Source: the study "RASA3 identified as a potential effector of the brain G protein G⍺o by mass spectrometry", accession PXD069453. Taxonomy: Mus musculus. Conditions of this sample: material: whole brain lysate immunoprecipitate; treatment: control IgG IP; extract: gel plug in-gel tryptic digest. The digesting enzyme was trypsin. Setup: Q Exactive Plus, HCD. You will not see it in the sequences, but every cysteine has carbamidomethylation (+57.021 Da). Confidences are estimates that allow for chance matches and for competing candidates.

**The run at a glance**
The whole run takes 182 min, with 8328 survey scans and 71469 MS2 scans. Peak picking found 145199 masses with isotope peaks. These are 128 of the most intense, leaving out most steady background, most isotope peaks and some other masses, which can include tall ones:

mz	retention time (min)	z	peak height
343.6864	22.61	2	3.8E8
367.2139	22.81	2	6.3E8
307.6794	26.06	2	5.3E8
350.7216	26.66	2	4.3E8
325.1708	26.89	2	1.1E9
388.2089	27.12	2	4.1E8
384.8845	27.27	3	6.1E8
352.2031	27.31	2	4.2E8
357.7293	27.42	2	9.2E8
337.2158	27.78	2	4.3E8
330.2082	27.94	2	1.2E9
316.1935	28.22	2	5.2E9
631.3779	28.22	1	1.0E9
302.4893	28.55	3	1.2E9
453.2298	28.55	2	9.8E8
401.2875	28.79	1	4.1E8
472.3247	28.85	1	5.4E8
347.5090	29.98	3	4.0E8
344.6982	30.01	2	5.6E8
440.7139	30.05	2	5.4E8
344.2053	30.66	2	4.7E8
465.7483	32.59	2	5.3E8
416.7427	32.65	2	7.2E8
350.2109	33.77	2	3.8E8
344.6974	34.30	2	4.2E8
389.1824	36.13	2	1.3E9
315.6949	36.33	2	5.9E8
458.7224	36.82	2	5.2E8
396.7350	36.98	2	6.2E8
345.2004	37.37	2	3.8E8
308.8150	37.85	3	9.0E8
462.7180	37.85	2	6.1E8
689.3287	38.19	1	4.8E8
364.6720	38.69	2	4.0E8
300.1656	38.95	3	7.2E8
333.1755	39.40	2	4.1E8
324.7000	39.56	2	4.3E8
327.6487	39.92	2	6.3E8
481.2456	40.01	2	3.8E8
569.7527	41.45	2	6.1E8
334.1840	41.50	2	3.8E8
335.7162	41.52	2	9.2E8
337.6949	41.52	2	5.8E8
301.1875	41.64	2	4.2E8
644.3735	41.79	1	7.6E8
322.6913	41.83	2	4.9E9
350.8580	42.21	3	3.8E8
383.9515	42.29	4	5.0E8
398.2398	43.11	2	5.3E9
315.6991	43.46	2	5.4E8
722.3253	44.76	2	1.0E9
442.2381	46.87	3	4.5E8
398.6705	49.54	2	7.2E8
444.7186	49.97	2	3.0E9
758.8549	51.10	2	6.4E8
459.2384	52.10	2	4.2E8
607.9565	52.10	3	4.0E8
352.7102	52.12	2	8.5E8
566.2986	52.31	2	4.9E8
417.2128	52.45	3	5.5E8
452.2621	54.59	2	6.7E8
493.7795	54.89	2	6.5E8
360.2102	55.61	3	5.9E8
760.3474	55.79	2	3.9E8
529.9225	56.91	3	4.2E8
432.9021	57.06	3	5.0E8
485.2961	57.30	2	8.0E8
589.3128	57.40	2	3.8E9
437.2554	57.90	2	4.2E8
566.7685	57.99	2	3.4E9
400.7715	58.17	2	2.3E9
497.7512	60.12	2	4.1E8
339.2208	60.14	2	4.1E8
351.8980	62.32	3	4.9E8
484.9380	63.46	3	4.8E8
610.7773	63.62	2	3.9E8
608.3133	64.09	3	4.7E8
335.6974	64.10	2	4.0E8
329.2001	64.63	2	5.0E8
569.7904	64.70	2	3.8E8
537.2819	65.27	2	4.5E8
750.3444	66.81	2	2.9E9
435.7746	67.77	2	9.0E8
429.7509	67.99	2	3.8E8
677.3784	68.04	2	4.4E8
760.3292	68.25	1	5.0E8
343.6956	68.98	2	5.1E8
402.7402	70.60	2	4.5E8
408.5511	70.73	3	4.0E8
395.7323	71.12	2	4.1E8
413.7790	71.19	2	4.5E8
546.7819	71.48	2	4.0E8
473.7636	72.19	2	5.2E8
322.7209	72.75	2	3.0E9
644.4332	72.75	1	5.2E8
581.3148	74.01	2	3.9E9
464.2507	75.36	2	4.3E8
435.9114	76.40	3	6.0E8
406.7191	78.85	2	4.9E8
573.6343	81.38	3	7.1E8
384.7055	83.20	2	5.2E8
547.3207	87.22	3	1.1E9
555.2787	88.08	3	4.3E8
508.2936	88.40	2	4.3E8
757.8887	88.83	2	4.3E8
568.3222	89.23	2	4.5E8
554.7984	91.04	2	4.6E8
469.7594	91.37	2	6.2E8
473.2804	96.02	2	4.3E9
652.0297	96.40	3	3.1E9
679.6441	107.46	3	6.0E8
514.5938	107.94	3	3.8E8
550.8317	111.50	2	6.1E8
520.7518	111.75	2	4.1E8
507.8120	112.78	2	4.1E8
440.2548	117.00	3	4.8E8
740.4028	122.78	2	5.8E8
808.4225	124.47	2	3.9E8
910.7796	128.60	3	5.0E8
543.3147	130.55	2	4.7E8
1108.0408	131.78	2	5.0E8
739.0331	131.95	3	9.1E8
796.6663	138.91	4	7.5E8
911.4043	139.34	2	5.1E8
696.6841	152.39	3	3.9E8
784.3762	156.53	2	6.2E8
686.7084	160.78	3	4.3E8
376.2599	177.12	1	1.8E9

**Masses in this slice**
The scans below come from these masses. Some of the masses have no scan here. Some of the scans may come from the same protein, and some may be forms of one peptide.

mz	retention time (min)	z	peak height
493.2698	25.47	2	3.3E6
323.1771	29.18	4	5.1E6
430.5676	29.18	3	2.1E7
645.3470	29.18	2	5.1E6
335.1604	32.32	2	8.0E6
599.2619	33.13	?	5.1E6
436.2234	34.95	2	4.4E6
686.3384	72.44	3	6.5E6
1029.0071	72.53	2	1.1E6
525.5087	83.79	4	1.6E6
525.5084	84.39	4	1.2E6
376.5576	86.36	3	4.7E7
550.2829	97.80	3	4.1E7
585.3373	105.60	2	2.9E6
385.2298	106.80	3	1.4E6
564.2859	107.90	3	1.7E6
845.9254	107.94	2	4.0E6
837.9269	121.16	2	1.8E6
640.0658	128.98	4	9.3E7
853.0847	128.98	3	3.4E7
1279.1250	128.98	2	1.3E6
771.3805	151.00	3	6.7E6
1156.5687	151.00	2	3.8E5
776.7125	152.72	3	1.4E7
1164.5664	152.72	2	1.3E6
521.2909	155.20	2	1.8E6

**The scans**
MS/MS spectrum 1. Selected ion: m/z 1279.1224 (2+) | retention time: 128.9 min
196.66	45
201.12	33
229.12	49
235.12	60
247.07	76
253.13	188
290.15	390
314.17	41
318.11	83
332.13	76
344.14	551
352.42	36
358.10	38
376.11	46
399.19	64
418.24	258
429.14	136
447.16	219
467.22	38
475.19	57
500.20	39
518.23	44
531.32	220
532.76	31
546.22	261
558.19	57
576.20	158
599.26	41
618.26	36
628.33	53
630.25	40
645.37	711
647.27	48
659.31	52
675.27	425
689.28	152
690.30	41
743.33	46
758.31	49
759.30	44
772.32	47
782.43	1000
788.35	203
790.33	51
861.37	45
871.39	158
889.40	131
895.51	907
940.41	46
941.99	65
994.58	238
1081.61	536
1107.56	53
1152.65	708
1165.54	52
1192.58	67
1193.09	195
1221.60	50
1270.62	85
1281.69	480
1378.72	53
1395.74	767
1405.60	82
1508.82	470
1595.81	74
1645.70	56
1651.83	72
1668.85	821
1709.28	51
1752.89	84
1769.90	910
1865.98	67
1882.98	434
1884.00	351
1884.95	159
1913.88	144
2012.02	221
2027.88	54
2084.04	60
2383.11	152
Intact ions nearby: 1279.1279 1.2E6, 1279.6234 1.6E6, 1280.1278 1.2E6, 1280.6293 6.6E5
Interpreted peaks:
mz,ion
290.15,y2
418.24,y3
531.32,y4
645.37,y5
782.43,y6
895.51,y7
994.58,y8
1081.61,y9
1152.65,y10
1281.69,y11
1395.74,y12
1508.82,y13
1668.85,y14
1769.90,y15
1882.98,y16
941.99,y16^2
2012.02,y17
1107.56,y19^2
229.12,b2
344.14,b3
475.19,b4
546.22,b5
675.27,b6
788.35,b7
889.40,b8
1405.60,b12
2383.11,b21
628.33,y5-NH3
1378.72,y12-NH3
1651.83,y14-NH3
1752.89,y15-NH3
1865.98,y16-NH3
871.39,b8-H2O
1645.70,b15-NH3
201.12,a2
518.23,a5
647.27,a6
1270.62,p-NH3^2
247.07,internal DM
314.17,internal AEL
318.11,internal DMA
332.13,internal MAE
358.10,internal EDM-H2O
376.11,internal EDM
447.16,internal EDMA
Possible peptides: {"VEDMAELTCLNEASVLHNLKDR": "99%"}

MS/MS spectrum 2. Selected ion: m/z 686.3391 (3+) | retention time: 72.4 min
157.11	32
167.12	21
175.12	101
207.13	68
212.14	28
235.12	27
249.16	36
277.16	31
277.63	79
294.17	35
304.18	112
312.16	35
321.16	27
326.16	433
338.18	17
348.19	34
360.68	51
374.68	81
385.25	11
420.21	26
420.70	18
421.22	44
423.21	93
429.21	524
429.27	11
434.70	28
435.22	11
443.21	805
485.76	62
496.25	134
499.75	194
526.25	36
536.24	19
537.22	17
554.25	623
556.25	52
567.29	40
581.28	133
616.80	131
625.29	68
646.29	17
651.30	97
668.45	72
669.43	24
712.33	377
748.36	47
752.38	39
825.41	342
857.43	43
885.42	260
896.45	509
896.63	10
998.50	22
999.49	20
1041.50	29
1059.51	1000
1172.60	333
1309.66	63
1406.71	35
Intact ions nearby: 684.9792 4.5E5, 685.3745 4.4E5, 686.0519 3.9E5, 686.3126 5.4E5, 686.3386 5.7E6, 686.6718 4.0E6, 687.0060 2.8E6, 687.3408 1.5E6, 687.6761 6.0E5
Interpreted peaks:
mz,ion
175.12,y1
338.18,y2
496.25,y4
625.29,y5
712.33,y6
825.41,y7
896.45,y8
1059.51,y9
1172.60,y10
1309.66,y11
1406.71,y12
752.38,y13^2
294.17,b2
423.21,b3
554.25,b4
277.63,b4^2
651.30,b5
326.16,b5^2
748.36,b6
374.68,b6^2
885.42,b7
443.21,b7^2
998.50,b8
499.75,b8^2
581.28,b9^2
616.80,b10^2
157.11,y1-H2O
321.16,y2-NH3
1041.50,y9-H2O
536.24,b4-H2O
537.22,b4-NH3
434.70,b7-NH3^2
526.25,a4
857.43,a7
207.13,internal PH-CO
235.12,internal PH
249.16,internal IY-CO
277.16,internal IY
348.19,internal IYA
Possible peptides: {"RHEMPPHIYAISESAYR": "99%"}

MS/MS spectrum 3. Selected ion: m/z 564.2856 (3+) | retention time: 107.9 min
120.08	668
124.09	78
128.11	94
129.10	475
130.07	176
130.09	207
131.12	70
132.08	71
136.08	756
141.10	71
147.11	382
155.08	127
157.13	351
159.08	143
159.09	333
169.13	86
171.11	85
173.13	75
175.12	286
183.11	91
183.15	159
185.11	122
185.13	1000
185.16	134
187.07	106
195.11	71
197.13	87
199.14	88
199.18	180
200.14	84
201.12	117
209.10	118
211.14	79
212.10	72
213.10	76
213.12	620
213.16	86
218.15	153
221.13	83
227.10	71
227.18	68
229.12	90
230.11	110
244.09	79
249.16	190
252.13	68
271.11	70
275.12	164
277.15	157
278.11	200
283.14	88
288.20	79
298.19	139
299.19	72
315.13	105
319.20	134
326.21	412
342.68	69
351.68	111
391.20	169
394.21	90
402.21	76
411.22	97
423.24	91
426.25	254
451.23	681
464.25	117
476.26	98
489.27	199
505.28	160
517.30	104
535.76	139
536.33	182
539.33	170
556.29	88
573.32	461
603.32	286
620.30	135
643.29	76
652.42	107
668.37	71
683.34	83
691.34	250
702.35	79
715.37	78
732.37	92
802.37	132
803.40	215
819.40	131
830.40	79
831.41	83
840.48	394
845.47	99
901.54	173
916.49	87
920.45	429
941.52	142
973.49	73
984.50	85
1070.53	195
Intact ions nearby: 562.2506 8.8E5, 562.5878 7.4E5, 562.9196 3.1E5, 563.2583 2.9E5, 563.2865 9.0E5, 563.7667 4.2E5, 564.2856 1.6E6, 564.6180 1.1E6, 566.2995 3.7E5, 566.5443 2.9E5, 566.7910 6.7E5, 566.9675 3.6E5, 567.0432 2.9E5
Interpreted peaks:
mz,ion
147.11,y1
218.15,y2
319.20,y3
505.28,y4
620.30,y5
691.34,y6
819.40,y7
920.45,y8
213.12,b2
326.21,b3
489.27,b4
603.32,b5
129.10,y1-H2O
130.09,y1-NH3
200.14,y2-H2O
201.12,y2-NH3
802.37,y7-NH3
973.49,y9-H2O
1070.53,y10-H2O
535.76,y10-H2O^2
195.11,b2-H2O
185.13,a2
283.14,internal NPA
315.13,internal QAD
391.20,internal IYN
136.08,imm(Y)
159.09,imm(W)
Possible peptides: {"[+42.0106]-AVIYNPATQADWTAK": "90%"}

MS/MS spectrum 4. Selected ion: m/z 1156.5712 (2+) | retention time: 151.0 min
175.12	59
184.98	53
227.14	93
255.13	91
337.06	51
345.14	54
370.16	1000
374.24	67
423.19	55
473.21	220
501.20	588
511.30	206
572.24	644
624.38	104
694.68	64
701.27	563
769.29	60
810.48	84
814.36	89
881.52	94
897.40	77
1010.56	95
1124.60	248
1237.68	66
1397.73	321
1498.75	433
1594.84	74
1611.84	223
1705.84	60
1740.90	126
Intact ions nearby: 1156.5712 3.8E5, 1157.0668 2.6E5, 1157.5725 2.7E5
Interpreted peaks:
mz,ion
374.24,y3
511.30,y4
624.38,y5
810.48,y7
881.52,y8
1010.56,y9
1124.60,y10
1237.68,y11
1397.73,y12
1498.75,y13
1611.84,y14
1740.90,y15
255.13,b2
370.16,b3
501.20,b4
572.24,b5
701.27,b6
814.36,b7
1594.84,y14-NH3
897.40,b8-H2O
227.14,a2
473.21,a4
Possible peptides: {"[+26.0157]-VEDMAELTCLNEASVLHNLK": "90%"}

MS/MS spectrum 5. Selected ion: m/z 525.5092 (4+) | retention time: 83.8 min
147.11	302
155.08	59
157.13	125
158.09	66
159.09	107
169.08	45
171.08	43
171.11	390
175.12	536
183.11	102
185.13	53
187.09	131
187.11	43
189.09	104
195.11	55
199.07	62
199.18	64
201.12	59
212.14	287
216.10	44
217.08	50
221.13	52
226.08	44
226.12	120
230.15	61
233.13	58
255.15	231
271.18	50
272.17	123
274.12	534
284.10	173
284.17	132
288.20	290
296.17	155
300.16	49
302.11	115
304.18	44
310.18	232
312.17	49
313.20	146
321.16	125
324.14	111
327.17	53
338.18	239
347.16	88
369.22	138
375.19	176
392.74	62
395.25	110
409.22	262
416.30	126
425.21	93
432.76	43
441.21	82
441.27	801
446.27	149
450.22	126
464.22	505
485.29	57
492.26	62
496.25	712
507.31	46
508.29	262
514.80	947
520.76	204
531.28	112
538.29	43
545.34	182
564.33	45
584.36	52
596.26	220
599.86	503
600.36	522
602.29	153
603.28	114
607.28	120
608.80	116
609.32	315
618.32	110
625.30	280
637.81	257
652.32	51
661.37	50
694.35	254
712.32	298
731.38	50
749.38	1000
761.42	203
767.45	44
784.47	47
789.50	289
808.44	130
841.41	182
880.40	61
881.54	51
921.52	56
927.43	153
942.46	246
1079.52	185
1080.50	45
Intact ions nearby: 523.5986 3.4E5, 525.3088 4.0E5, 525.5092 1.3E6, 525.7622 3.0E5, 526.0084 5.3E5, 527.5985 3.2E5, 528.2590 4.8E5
Relative to scan 2, this peptide measures about 42.01 Da heavier. Shared peaks include scan 2's y1, y2, y4, y5 and y6. Shifted by that mass, divided by the ion's charge: that scan's b4 to 596.26, b5^2 to 347.16, b7 to 927.43, b7^2 to 464.22, b8^2 to 520.76.
Interpreted peaks:
mz,ion
175.12,y1
338.18,y2
409.22,y3
496.25,y4
625.30,y5
712.32,y6
596.26,b4
347.16,b5^2
927.43,b7
464.22,b7^2
520.76,b8^2
602.29,b9^2
637.81,b10^2
694.35,b11^2
158.09,y1-NH3
321.16,y2-NH3
607.28,y5-H2O
Possible peptides: {"[+26.0157]-RHEM[+15.9949]PPHIYAISESAYR": "80%"}

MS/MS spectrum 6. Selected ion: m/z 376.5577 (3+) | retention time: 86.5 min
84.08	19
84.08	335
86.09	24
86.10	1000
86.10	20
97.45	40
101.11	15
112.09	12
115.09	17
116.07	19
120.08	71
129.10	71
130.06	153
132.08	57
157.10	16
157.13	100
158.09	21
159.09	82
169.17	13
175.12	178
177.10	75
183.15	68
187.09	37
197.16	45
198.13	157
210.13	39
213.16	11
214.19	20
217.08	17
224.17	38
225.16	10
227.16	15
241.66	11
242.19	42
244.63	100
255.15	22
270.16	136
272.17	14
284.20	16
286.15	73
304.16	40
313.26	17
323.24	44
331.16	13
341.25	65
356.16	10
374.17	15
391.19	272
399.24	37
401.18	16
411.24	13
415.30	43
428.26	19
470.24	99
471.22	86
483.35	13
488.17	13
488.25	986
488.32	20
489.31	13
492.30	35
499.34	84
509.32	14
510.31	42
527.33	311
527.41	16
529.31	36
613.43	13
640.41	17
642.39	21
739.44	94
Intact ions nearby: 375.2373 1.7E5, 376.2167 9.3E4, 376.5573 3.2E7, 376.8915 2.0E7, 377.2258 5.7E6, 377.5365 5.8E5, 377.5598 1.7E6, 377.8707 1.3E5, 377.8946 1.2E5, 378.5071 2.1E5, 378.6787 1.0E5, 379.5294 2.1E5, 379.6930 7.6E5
Interpreted peaks:
mz,ion
175.12,y1
304.16,y2
391.19,y3
488.25,y4
244.63,y4^2
242.19,b2
341.25,b3
527.33,b4
640.41,b5
158.09,y1-NH3
286.15,y2-H2O
374.17,y3-NH3
470.24,y4-H2O
471.22,y4-NH3
224.17,b2-H2O
225.16,b2-NH3
323.24,b3-H2O
509.32,b4-H2O
510.31,b4-NH3
101.11,a1
214.19,a2
313.26,a3
499.34,a4
213.16,internal LV
217.08,internal SE
399.24,internal LVW
84.08,imm(K-NH3)
86.10,imm(L/I)
112.09,imm(R-NH3)
159.09,imm(W)
Possible peptides: {"KLVWIPSER": "99%"}

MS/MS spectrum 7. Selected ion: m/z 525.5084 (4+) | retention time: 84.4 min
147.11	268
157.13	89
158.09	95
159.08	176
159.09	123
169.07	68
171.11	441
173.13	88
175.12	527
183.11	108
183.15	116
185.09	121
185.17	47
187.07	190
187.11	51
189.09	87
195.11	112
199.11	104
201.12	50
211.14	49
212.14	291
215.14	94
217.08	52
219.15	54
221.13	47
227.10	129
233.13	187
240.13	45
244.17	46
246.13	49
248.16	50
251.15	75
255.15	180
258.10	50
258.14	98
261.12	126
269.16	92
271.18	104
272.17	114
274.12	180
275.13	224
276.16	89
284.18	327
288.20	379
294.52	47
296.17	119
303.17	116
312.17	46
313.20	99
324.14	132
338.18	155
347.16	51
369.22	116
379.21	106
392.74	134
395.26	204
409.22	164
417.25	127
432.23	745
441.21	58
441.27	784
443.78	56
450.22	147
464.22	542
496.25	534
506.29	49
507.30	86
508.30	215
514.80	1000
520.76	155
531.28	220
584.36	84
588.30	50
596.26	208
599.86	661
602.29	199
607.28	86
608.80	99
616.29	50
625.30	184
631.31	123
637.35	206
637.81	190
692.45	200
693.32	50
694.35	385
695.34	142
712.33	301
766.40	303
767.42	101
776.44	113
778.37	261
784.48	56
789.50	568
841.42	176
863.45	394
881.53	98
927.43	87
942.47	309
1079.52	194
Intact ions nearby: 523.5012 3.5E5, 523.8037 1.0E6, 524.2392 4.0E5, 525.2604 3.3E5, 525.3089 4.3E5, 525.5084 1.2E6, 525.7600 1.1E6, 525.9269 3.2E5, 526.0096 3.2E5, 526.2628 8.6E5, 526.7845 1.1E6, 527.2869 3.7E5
Relative to scan 2, this peptide measures about 42.01 Da heavier. Recurring here: scan 2's y1, y2, y4, y5 and y6. Moved by the same mass, divided by the ion's charge: that scan's b4 to 596.26, b5 to 693.32, b5^2 to 347.16, b7 to 927.43, b7^2 to 464.22.
Interpreted peaks:
mz,ion
175.12,y1
338.18,y2
409.22,y3
496.25,y4
625.30,y5
712.33,y6
596.26,b4
693.32,b5
347.16,b5^2
927.43,b7
464.22,b7^2
520.76,b8^2
602.29,b9^2
637.81,b10^2
694.35,b11^2
158.09,y1-NH3
607.28,y5-H2O
695.34,y12-NH3^2
Possible peptides: {"[+42.0106]-RHEMPPHIYAISESAYR": "65%"}

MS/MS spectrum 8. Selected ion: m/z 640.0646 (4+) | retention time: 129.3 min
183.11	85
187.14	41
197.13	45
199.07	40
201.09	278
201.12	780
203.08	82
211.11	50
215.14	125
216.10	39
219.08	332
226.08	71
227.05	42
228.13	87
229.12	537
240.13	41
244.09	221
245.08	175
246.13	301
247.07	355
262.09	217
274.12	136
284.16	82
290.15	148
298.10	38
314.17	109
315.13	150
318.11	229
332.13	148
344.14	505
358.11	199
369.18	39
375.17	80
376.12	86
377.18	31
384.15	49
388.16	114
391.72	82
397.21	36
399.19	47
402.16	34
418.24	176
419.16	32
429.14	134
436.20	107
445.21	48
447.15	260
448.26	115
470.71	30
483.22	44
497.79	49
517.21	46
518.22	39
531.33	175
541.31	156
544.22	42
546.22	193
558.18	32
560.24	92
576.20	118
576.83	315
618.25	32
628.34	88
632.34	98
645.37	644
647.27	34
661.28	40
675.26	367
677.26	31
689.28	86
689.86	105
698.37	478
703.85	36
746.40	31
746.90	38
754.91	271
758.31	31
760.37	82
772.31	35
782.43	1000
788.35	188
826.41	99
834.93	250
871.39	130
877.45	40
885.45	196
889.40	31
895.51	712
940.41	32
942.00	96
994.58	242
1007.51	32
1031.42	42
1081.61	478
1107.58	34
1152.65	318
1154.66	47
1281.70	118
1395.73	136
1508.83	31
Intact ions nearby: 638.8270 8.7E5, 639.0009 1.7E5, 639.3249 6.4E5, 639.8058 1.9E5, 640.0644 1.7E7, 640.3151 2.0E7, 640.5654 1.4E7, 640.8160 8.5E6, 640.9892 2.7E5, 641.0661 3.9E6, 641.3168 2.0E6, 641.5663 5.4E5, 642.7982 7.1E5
Same neutral mass as scan 1, in a different charge state and at about the same time. Recurring here: scan 1's y6, y7, y8, y9, y10, y11, y12 and y16^2.
Interpreted peaks:
mz,ion
290.15,y2
418.24,y3
531.33,y4
645.37,y5
782.43,y6
391.72,y6^2
895.51,y7
448.26,y7^2
994.58,y8
497.79,y8^2
1081.61,y9
541.31,y9^2
1152.65,y10
576.83,y10^2
1281.70,y11
1395.73,y12
698.37,y12^2
754.91,y13^2
834.93,y14^2
885.45,y15^2
942.00,y16^2
229.12,b2
344.14,b3
546.22,b5
675.26,b6
788.35,b7
889.40,b8
632.34,y11-H2O^2
689.86,y12-NH3^2
746.40,y13-NH3^2
826.41,y14-NH3^2
211.11,b2-H2O
871.39,b8-H2O
1031.42,b9-H2O
201.12,a2
647.27,a6
187.14,internal LT-CO
197.13,internal LT-H2O
201.09,internal AE
203.08,internal MA
215.14,internal LT
216.10,internal NE-CO
219.08,internal DM-CO
226.08,internal NE-H2O
228.13,internal LN
244.09,internal NE
245.08,internal ED
246.13,internal CL-CO
247.07,internal DM
262.09,internal TC
274.12,internal CL
314.17,internal AEL
315.13,internal NEA
318.11,internal DMA
332.13,internal MAE
358.11,internal EDM-H2O
375.17,internal LTC
376.12,internal EDM
388.16,internal CLN
402.16,internal NEAS
447.15,internal EDMA
517.21,internal CLNE
746.90,y13-NH3^2+i
Possible peptides: {"VEDMAELTCLNEASVLHNLKDR": "99%"}

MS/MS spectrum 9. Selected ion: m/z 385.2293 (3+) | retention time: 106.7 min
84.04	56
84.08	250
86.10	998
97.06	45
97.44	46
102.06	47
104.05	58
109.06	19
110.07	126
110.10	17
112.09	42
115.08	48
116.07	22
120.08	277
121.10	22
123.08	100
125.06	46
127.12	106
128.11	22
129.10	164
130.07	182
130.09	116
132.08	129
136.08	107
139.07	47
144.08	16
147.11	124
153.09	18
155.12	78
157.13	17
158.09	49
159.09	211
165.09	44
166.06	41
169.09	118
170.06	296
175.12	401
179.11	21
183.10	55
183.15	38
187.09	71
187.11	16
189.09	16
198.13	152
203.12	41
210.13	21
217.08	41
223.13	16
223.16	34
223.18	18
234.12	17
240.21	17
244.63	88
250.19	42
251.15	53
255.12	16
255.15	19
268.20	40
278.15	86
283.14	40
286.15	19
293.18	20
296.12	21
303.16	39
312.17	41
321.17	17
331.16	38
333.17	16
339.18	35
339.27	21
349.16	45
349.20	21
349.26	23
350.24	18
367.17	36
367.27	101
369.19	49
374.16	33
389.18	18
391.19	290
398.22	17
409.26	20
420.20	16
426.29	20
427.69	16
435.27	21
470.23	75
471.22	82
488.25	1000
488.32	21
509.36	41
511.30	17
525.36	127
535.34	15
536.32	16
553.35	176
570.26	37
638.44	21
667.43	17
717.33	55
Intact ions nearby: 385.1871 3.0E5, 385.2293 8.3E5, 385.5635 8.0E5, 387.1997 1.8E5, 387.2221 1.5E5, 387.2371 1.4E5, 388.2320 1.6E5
Relative to scan 6, the neutral mass is about 26.01 Da heavier. The peaks in common include that scan's y1, y3, y4 and y4^2. Moved by the same mass: that scan's b2 to 268.20, b3 to 367.27, b4 to 553.35.
Interpreted peaks:
mz,ion
175.12,y1
391.19,y3
488.25,y4
244.63,y4^2
155.12,b1
268.20,b2
367.27,b3
553.35,b4
158.09,y1-NH3
286.15,y2-H2O
374.16,y3-NH3
470.23,y4-H2O
471.22,y4-NH3
250.19,b2-H2O
349.26,b3-H2O
350.24,b3-NH3
535.34,b4-H2O
127.12,a1
240.21,a2
339.27,a3
525.36,a4
189.09,internal SE-CO
217.08,internal SE
84.04,imm(E-H2O)
84.08,imm(K-NH3)
86.10,imm(L/I)
102.06,imm(E)
112.09,imm(R-NH3)
159.09,imm(W)
Possible peptides: {"[+26.0157]-KLVWIPSER": "75%"}

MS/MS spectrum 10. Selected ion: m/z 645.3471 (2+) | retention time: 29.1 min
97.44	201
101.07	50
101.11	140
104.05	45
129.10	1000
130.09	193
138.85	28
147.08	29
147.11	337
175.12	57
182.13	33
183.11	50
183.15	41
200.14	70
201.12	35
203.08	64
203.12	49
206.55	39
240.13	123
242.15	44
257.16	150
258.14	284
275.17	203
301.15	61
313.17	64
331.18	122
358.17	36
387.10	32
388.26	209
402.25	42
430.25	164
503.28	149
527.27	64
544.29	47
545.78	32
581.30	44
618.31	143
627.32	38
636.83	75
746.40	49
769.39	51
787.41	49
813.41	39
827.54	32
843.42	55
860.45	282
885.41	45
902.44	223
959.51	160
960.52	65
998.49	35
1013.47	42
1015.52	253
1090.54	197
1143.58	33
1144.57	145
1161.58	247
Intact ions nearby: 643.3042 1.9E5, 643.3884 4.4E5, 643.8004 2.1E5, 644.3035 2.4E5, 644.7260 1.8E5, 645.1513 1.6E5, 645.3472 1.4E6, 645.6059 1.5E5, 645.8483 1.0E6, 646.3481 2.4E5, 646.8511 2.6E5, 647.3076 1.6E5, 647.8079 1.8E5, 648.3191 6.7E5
Interpreted peaks:
mz,ion
147.11,y1
275.17,y2
388.26,y3
503.28,y4
618.31,y5
746.40,y6
860.45,y7
959.51,y8
1090.54,y9
545.78,y9^2
1161.58,y10
581.30,y10^2
200.14,b2
331.18,b3
430.25,b4
544.29,b5
787.41,b7
902.44,b8
1015.52,b9
1143.58,b10
129.10,y1-H2O
130.09,y1-NH3
257.16,y2-H2O
258.14,y2-NH3
301.15,y5-NH3^2
843.42,y7-NH3
1144.57,y10-NH3
182.13,b2-H2O
183.11,b2-NH3
313.17,b3-H2O
527.27,b5-NH3
769.39,b7-H2O
885.41,b8-NH3
998.49,b9-NH3
101.11,a1
402.25,a4
636.83,p-NH3^2
203.08,internal AM
242.15,internal IQ
358.17,internal NKD
101.07,imm(Q)
104.05,imm(M)
Possible peptides: {"KAMVNKDDIQK": "99%"}

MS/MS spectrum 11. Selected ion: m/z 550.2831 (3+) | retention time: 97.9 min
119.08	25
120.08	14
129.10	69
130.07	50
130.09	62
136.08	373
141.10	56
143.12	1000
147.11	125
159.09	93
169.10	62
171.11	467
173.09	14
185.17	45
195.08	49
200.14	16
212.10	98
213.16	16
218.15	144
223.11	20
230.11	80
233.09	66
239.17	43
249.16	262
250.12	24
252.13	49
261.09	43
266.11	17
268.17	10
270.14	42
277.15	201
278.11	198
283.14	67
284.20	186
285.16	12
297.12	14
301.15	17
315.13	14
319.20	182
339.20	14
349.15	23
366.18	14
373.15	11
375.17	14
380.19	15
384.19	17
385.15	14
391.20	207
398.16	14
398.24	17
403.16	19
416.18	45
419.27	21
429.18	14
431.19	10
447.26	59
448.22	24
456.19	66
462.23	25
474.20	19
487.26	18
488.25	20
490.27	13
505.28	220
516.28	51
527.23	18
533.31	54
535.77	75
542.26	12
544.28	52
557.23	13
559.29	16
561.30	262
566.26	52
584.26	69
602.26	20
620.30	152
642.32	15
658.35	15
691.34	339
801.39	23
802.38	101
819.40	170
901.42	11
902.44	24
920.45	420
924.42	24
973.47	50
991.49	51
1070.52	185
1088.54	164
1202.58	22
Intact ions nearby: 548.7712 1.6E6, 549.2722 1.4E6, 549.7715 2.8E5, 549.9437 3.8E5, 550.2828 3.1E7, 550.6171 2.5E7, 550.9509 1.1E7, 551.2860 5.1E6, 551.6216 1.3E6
Relative to scan 3, this peptide measures about 42.01 Da lighter. Shared peaks include that scan's y1, y2, y3, y4, y5, y6, y7 and y8. Moved by the same mass: that scan's b2 to 171.11, b3 to 284.20, b4 to 447.26, b5 to 561.30.
Interpreted peaks:
mz,ion
147.11,y1
218.15,y2
319.20,y3
505.28,y4
620.30,y5
691.34,y6
819.40,y7
920.45,y8
991.49,y9
1088.54,y10
1202.58,y11
171.11,b2
284.20,b3
447.26,b4
561.30,b5
658.35,b6
129.10,y1-H2O
130.09,y1-NH3
200.14,y2-H2O
487.26,y4-H2O
488.25,y4-NH3
801.39,y7-H2O
802.38,y7-NH3
902.44,y8-H2O
973.47,y9-H2O
1070.52,y10-H2O
535.77,y10-H2O^2
143.12,a2
419.27,a4
533.31,a5
544.28,p-H2O^3
141.10,internal PA-CO
169.10,internal PA
173.09,internal AT
185.17,internal VI-CO
212.10,internal NP
213.16,internal VI
230.11,internal TQ
249.16,internal IY-CO
250.12,internal YN-CO
252.13,internal PAT-H2O
270.14,internal PAT
277.15,internal IY
278.11,internal YN
283.14,internal NPA
315.13,internal QAD
375.17,internal YNP
384.19,internal NPAT
391.20,internal IYN
416.18,internal TQAD
490.27,internal VIYN
136.08,imm(Y)
159.09,imm(W)
Possible peptides: {"AVIYNPATQADWTAK": "99%"}

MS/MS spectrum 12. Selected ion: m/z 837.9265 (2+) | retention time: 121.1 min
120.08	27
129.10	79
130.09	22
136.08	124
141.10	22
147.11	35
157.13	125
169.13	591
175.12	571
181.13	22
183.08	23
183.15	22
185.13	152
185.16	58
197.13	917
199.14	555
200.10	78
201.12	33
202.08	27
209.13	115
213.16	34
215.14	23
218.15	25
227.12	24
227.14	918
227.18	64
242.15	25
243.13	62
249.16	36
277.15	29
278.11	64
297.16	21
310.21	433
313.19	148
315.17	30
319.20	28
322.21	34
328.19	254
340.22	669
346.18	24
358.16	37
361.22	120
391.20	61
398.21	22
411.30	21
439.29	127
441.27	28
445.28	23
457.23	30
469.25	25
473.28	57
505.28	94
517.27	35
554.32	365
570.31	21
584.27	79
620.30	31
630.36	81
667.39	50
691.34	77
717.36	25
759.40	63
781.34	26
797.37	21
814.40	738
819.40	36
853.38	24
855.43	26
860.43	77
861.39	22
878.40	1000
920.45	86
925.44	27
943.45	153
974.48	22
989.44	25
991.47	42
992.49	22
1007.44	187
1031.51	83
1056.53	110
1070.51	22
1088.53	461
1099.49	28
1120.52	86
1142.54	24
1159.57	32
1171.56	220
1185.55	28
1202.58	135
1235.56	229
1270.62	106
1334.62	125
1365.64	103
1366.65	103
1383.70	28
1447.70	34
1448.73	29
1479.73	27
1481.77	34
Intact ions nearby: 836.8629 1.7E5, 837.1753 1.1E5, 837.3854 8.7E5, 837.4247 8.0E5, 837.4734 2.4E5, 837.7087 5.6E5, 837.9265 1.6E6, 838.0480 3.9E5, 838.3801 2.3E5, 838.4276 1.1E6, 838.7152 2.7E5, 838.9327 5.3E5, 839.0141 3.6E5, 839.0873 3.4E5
Compared with scan 11, the neutral mass is about 26.01 Da heavier. Recurring here: that scan's y3, y4, y5, y6, y7, y8, y10 and y11. Shifted by that mass: that scan's b2 to 197.13, b3 to 310.21, b4 to 473.28.
Interpreted peaks:
mz,ion
147.11,y1
218.15,y2
319.20,y3
505.28,y4
620.30,y5
691.34,y6
819.40,y7
920.45,y8
1088.53,y10
1202.58,y11
1365.64,y12
197.13,b2
310.21,b3
473.28,b4
129.10,y1-H2O
130.09,y1-NH3
201.12,y2-NH3
1185.55,y11-NH3
169.13,a2
445.28,a4
391.20,internal IYN
584.27,internal PATQAD
136.08,imm(Y)
1366.65,y12+i
Possible peptides: {"[+26.0157]-AVIYNPATQADWTAK": "90%"}

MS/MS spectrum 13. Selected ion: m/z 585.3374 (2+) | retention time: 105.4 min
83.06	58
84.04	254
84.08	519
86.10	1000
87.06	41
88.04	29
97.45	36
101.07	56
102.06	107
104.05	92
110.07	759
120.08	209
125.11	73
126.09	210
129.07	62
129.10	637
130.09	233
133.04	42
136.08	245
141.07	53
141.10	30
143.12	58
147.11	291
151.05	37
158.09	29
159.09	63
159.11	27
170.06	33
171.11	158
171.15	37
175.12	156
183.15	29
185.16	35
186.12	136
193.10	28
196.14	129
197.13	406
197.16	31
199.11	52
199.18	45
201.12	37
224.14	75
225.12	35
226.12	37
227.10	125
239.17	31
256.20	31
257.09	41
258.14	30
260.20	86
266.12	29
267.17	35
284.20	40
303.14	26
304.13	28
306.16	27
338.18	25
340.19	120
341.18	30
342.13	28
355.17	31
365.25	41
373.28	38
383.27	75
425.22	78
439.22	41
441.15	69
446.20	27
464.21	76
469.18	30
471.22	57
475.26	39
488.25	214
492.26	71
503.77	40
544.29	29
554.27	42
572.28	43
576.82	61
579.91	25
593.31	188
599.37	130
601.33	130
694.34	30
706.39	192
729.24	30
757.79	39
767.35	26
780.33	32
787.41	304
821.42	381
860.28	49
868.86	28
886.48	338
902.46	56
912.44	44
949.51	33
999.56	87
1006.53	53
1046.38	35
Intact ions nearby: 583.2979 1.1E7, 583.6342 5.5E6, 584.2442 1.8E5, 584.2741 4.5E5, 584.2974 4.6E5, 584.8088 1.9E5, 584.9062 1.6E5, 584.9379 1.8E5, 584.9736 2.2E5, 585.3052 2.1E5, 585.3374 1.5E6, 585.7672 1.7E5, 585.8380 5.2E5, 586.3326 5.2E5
Against scan 6, the neutral mass is about 42.01 Da heavier. Shared peaks include that scan's y1 and y4. Shifted by that mass: that scan's b2 to 284.20, b3 to 383.27.
Interpreted peaks:
mz,ion
175.12,y1
488.25,y4
601.33,y5
787.41,y6
886.48,y7
999.56,y8
171.11,b1
284.20,b2
383.27,b3
158.09,y1-NH3
471.22,y4-NH3
267.17,b2-NH3
365.25,b3-H2O
143.12,a1
256.20,a2
576.82,p-NH3^2
84.04,imm(E-H2O)
84.08,imm(K-NH3)
86.10,imm(L/I)
102.06,imm(E)
159.09,imm(W)
Possible peptides: {"[+42.0106]-KLVWIPSER": "50%", "K[+42.0106]LVWIPSER": "25%"}
Positional isomers that this scan does not fully resolve.

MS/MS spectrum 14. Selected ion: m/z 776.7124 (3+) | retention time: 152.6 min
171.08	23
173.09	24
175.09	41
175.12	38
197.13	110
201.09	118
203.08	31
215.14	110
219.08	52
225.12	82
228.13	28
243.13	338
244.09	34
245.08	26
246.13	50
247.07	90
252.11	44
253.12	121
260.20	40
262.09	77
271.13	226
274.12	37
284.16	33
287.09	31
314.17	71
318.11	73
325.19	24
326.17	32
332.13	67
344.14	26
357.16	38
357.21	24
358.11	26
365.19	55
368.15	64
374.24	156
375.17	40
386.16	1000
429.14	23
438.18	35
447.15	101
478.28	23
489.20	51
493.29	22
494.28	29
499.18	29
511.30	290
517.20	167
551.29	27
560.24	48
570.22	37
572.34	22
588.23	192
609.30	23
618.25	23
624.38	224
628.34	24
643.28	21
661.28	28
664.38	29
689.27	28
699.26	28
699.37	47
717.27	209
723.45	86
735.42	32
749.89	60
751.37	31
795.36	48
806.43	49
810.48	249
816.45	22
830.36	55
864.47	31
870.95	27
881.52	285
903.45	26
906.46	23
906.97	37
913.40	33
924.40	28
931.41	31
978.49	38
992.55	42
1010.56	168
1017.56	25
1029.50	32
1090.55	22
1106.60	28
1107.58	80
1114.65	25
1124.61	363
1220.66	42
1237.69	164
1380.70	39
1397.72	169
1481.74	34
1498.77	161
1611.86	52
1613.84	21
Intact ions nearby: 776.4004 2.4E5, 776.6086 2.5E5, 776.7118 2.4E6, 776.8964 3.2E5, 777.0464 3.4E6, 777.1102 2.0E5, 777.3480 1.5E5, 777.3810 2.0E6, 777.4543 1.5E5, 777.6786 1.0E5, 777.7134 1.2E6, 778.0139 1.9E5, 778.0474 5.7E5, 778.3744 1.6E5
Relative to scan 4, this peptide measures about 15.99 Da heavier. Shared peaks include that scan's y7, y8, y9, y10, y11, y12, y13 and y14. Moved by the same mass: that scan's b2 to 271.13, b3 to 386.16, b4 to 517.20, b5 to 588.23, b6 to 717.27.
Interpreted peaks:
mz,ion
260.20,y2
374.24,y3
511.30,y4
624.38,y5
723.45,y6
810.48,y7
881.52,y8
1010.56,y9
1124.61,y10
1237.69,y11
1397.72,y12
699.37,y12^2
1498.77,y13
749.89,y13^2
1611.86,y14
806.43,y14^2
870.95,y15^2
1029.50,y18^2
271.13,b2
386.16,b3
517.20,b4
588.23,b5
717.27,b6
830.36,b7
931.41,b8
357.21,y3-NH3
493.29,y4-H2O
494.28,y4-NH3
992.55,y9-H2O
1106.60,y10-H2O
1107.58,y10-NH3
1220.66,y11-NH3
1380.70,y12-NH3
1481.74,y13-NH3
253.12,b2-H2O
368.15,b3-H2O
499.18,b4-H2O
913.40,b8-H2O
243.13,a2
489.20,a4
560.24,a5
173.09,internal AE-CO
197.13,internal LT-H2O
201.09,internal AE
203.08,internal MA
215.14,internal LT
219.08,internal DM-CO
228.13,internal LN
244.09,internal NE
245.08,internal ED
246.13,internal CL-CO
247.07,internal DM
252.11,internal HN
262.09,internal TC
274.12,internal CL
314.17,internal AEL
318.11,internal DMA
332.13,internal MAE
357.16,internal LTC-H2O
365.19,internal LHN
375.17,internal LTC
447.15,internal EDMA
478.28,internal LHNL
Possible peptides: {"[+42.0106]-VEDMAELTCLNEASVLHNLK": "90%"}

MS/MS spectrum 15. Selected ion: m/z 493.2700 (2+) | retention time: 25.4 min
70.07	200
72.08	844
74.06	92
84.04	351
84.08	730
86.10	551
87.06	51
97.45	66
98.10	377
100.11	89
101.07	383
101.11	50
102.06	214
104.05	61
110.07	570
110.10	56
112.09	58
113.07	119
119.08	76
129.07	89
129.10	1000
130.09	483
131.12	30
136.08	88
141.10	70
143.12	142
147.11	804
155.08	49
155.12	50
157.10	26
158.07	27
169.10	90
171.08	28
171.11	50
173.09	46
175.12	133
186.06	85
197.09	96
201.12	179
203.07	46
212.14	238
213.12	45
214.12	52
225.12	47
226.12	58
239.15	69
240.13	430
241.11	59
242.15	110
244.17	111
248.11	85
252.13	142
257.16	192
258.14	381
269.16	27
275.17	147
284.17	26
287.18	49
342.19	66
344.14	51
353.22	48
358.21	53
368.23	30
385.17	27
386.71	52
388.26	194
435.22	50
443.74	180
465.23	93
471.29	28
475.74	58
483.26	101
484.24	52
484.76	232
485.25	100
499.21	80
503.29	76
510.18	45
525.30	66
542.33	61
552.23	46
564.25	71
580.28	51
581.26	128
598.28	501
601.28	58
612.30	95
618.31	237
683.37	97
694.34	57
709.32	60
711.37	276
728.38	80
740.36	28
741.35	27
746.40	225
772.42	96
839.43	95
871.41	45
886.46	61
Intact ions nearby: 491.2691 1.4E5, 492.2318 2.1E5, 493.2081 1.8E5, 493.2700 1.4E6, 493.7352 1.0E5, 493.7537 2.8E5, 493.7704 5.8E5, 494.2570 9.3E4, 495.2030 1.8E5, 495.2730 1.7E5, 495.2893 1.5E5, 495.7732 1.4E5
Interpreted peaks: no ion series assigned
Possible peptides: unidentified

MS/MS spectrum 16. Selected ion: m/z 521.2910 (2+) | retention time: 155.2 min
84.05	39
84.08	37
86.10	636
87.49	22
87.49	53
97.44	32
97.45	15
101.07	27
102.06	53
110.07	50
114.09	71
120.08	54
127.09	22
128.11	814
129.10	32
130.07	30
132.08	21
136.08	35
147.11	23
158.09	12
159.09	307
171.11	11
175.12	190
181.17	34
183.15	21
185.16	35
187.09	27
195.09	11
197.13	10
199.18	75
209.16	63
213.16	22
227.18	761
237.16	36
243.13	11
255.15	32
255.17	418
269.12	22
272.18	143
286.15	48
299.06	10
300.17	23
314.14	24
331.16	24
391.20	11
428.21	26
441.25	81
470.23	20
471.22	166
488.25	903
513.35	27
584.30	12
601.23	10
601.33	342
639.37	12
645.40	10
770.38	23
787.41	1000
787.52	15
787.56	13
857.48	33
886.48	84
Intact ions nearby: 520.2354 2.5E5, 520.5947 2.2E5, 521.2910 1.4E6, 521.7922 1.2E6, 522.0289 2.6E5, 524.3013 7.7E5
Relative to scan 6, the neutral mass is about 86.08 Da lighter. The peaks in common include scan 6's y1, y3 and y4. Moved by the same mass: scan 6's b3 to 255.17 (b2 here), b4 to 441.25 (b3 here).
Interpreted peaks:
mz,ion
175.12,y1
391.20,y3
488.25,y4
601.33,y5
787.41,y6
886.48,y7
255.17,b2
441.25,b3
158.09,y1-NH3
286.15,y2-H2O
470.23,y4-H2O
471.22,y4-NH3
584.30,y5-NH3
770.38,y6-NH3
237.16,b2-H2O
128.11,a1
227.18,a2
272.18,internal WI-CO
300.17,internal WI
314.14,internal PSE
84.05,imm(E-H2O)
86.10,imm(L/I)
102.06,imm(E)
159.09,imm(W)
Possible peptides: {"[+42.0106]-LVWIPSER": "85%"}

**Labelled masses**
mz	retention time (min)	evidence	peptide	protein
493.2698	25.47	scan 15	not assigned	-
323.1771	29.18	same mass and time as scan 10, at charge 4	KAMVNKDDIQK	Myh10
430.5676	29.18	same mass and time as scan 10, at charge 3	KAMVNKDDIQK	Myh10
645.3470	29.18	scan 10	KAMVNKDDIQK	Myh10
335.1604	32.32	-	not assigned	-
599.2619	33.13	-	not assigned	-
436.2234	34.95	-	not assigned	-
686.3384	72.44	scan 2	RHEMPPHIYAISESAYR	Myh10
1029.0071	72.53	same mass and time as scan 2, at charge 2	RHEMPPHIYAISESAYR	Myh10
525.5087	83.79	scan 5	[+26.0157]-RHEM[+15.9949]PPHIYAISESAYR (uncertain)	Myh10, if the peptide is right
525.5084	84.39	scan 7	[+42.0106]-RHEMPPHIYAISESAYR (uncertain)	Myh10, if the peptide is right
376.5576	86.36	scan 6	KLVWIPSER	Myh10
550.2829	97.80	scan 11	AVIYNPATQADWTAK	Myh10
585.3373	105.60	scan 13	[+42.0106]-KLVWIPSER (uncertain)	Myh10, if the peptide is right
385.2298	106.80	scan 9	[+26.0157]-KLVWIPSER (uncertain)	Myh10, if the peptide is right
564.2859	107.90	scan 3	[+42.0106]-AVIYNPATQADWTAK	Myh10
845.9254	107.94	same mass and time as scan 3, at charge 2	[+42.0106]-AVIYNPATQADWTAK	Myh10
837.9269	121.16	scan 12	[+26.0157]-AVIYNPATQADWTAK	Myh10
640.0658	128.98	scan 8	VEDMAELTCLNEASVLHNLKDR	Myh10
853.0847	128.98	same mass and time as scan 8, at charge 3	VEDMAELTCLNEASVLHNLKDR	Myh10
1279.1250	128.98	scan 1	VEDMAELTCLNEASVLHNLKDR	Myh10
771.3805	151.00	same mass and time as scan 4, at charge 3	[+26.0157]-VEDMAELTCLNEASVLHNLK	Myh10 (or a close relative)
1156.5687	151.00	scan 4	[+26.0157]-VEDMAELTCLNEASVLHNLK	Myh10 (or a close relative)
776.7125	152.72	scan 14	[+42.0106]-VEDMAELTCLNEASVLHNLK	Myh10 (or a close relative)
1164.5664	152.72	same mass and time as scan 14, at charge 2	[+42.0106]-VEDMAELTCLNEASVLHNLK	Myh10 (or a close relative)
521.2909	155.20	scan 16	[+42.0106]-LVWIPSER	Myh10

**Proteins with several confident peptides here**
- Scans 1, 2, 3, 4, 6, 8, 10, 11, 12, 14 and 16: 7 peptides of Myosin-10 (Myh10, Q61879). These scans cover residues 19-42, 68-78, 87-108 and 147-163 of its 1976 residues. 1 of the peptides could also come from a close relative. Scans 5, 7, 9 and 13 may belong here too.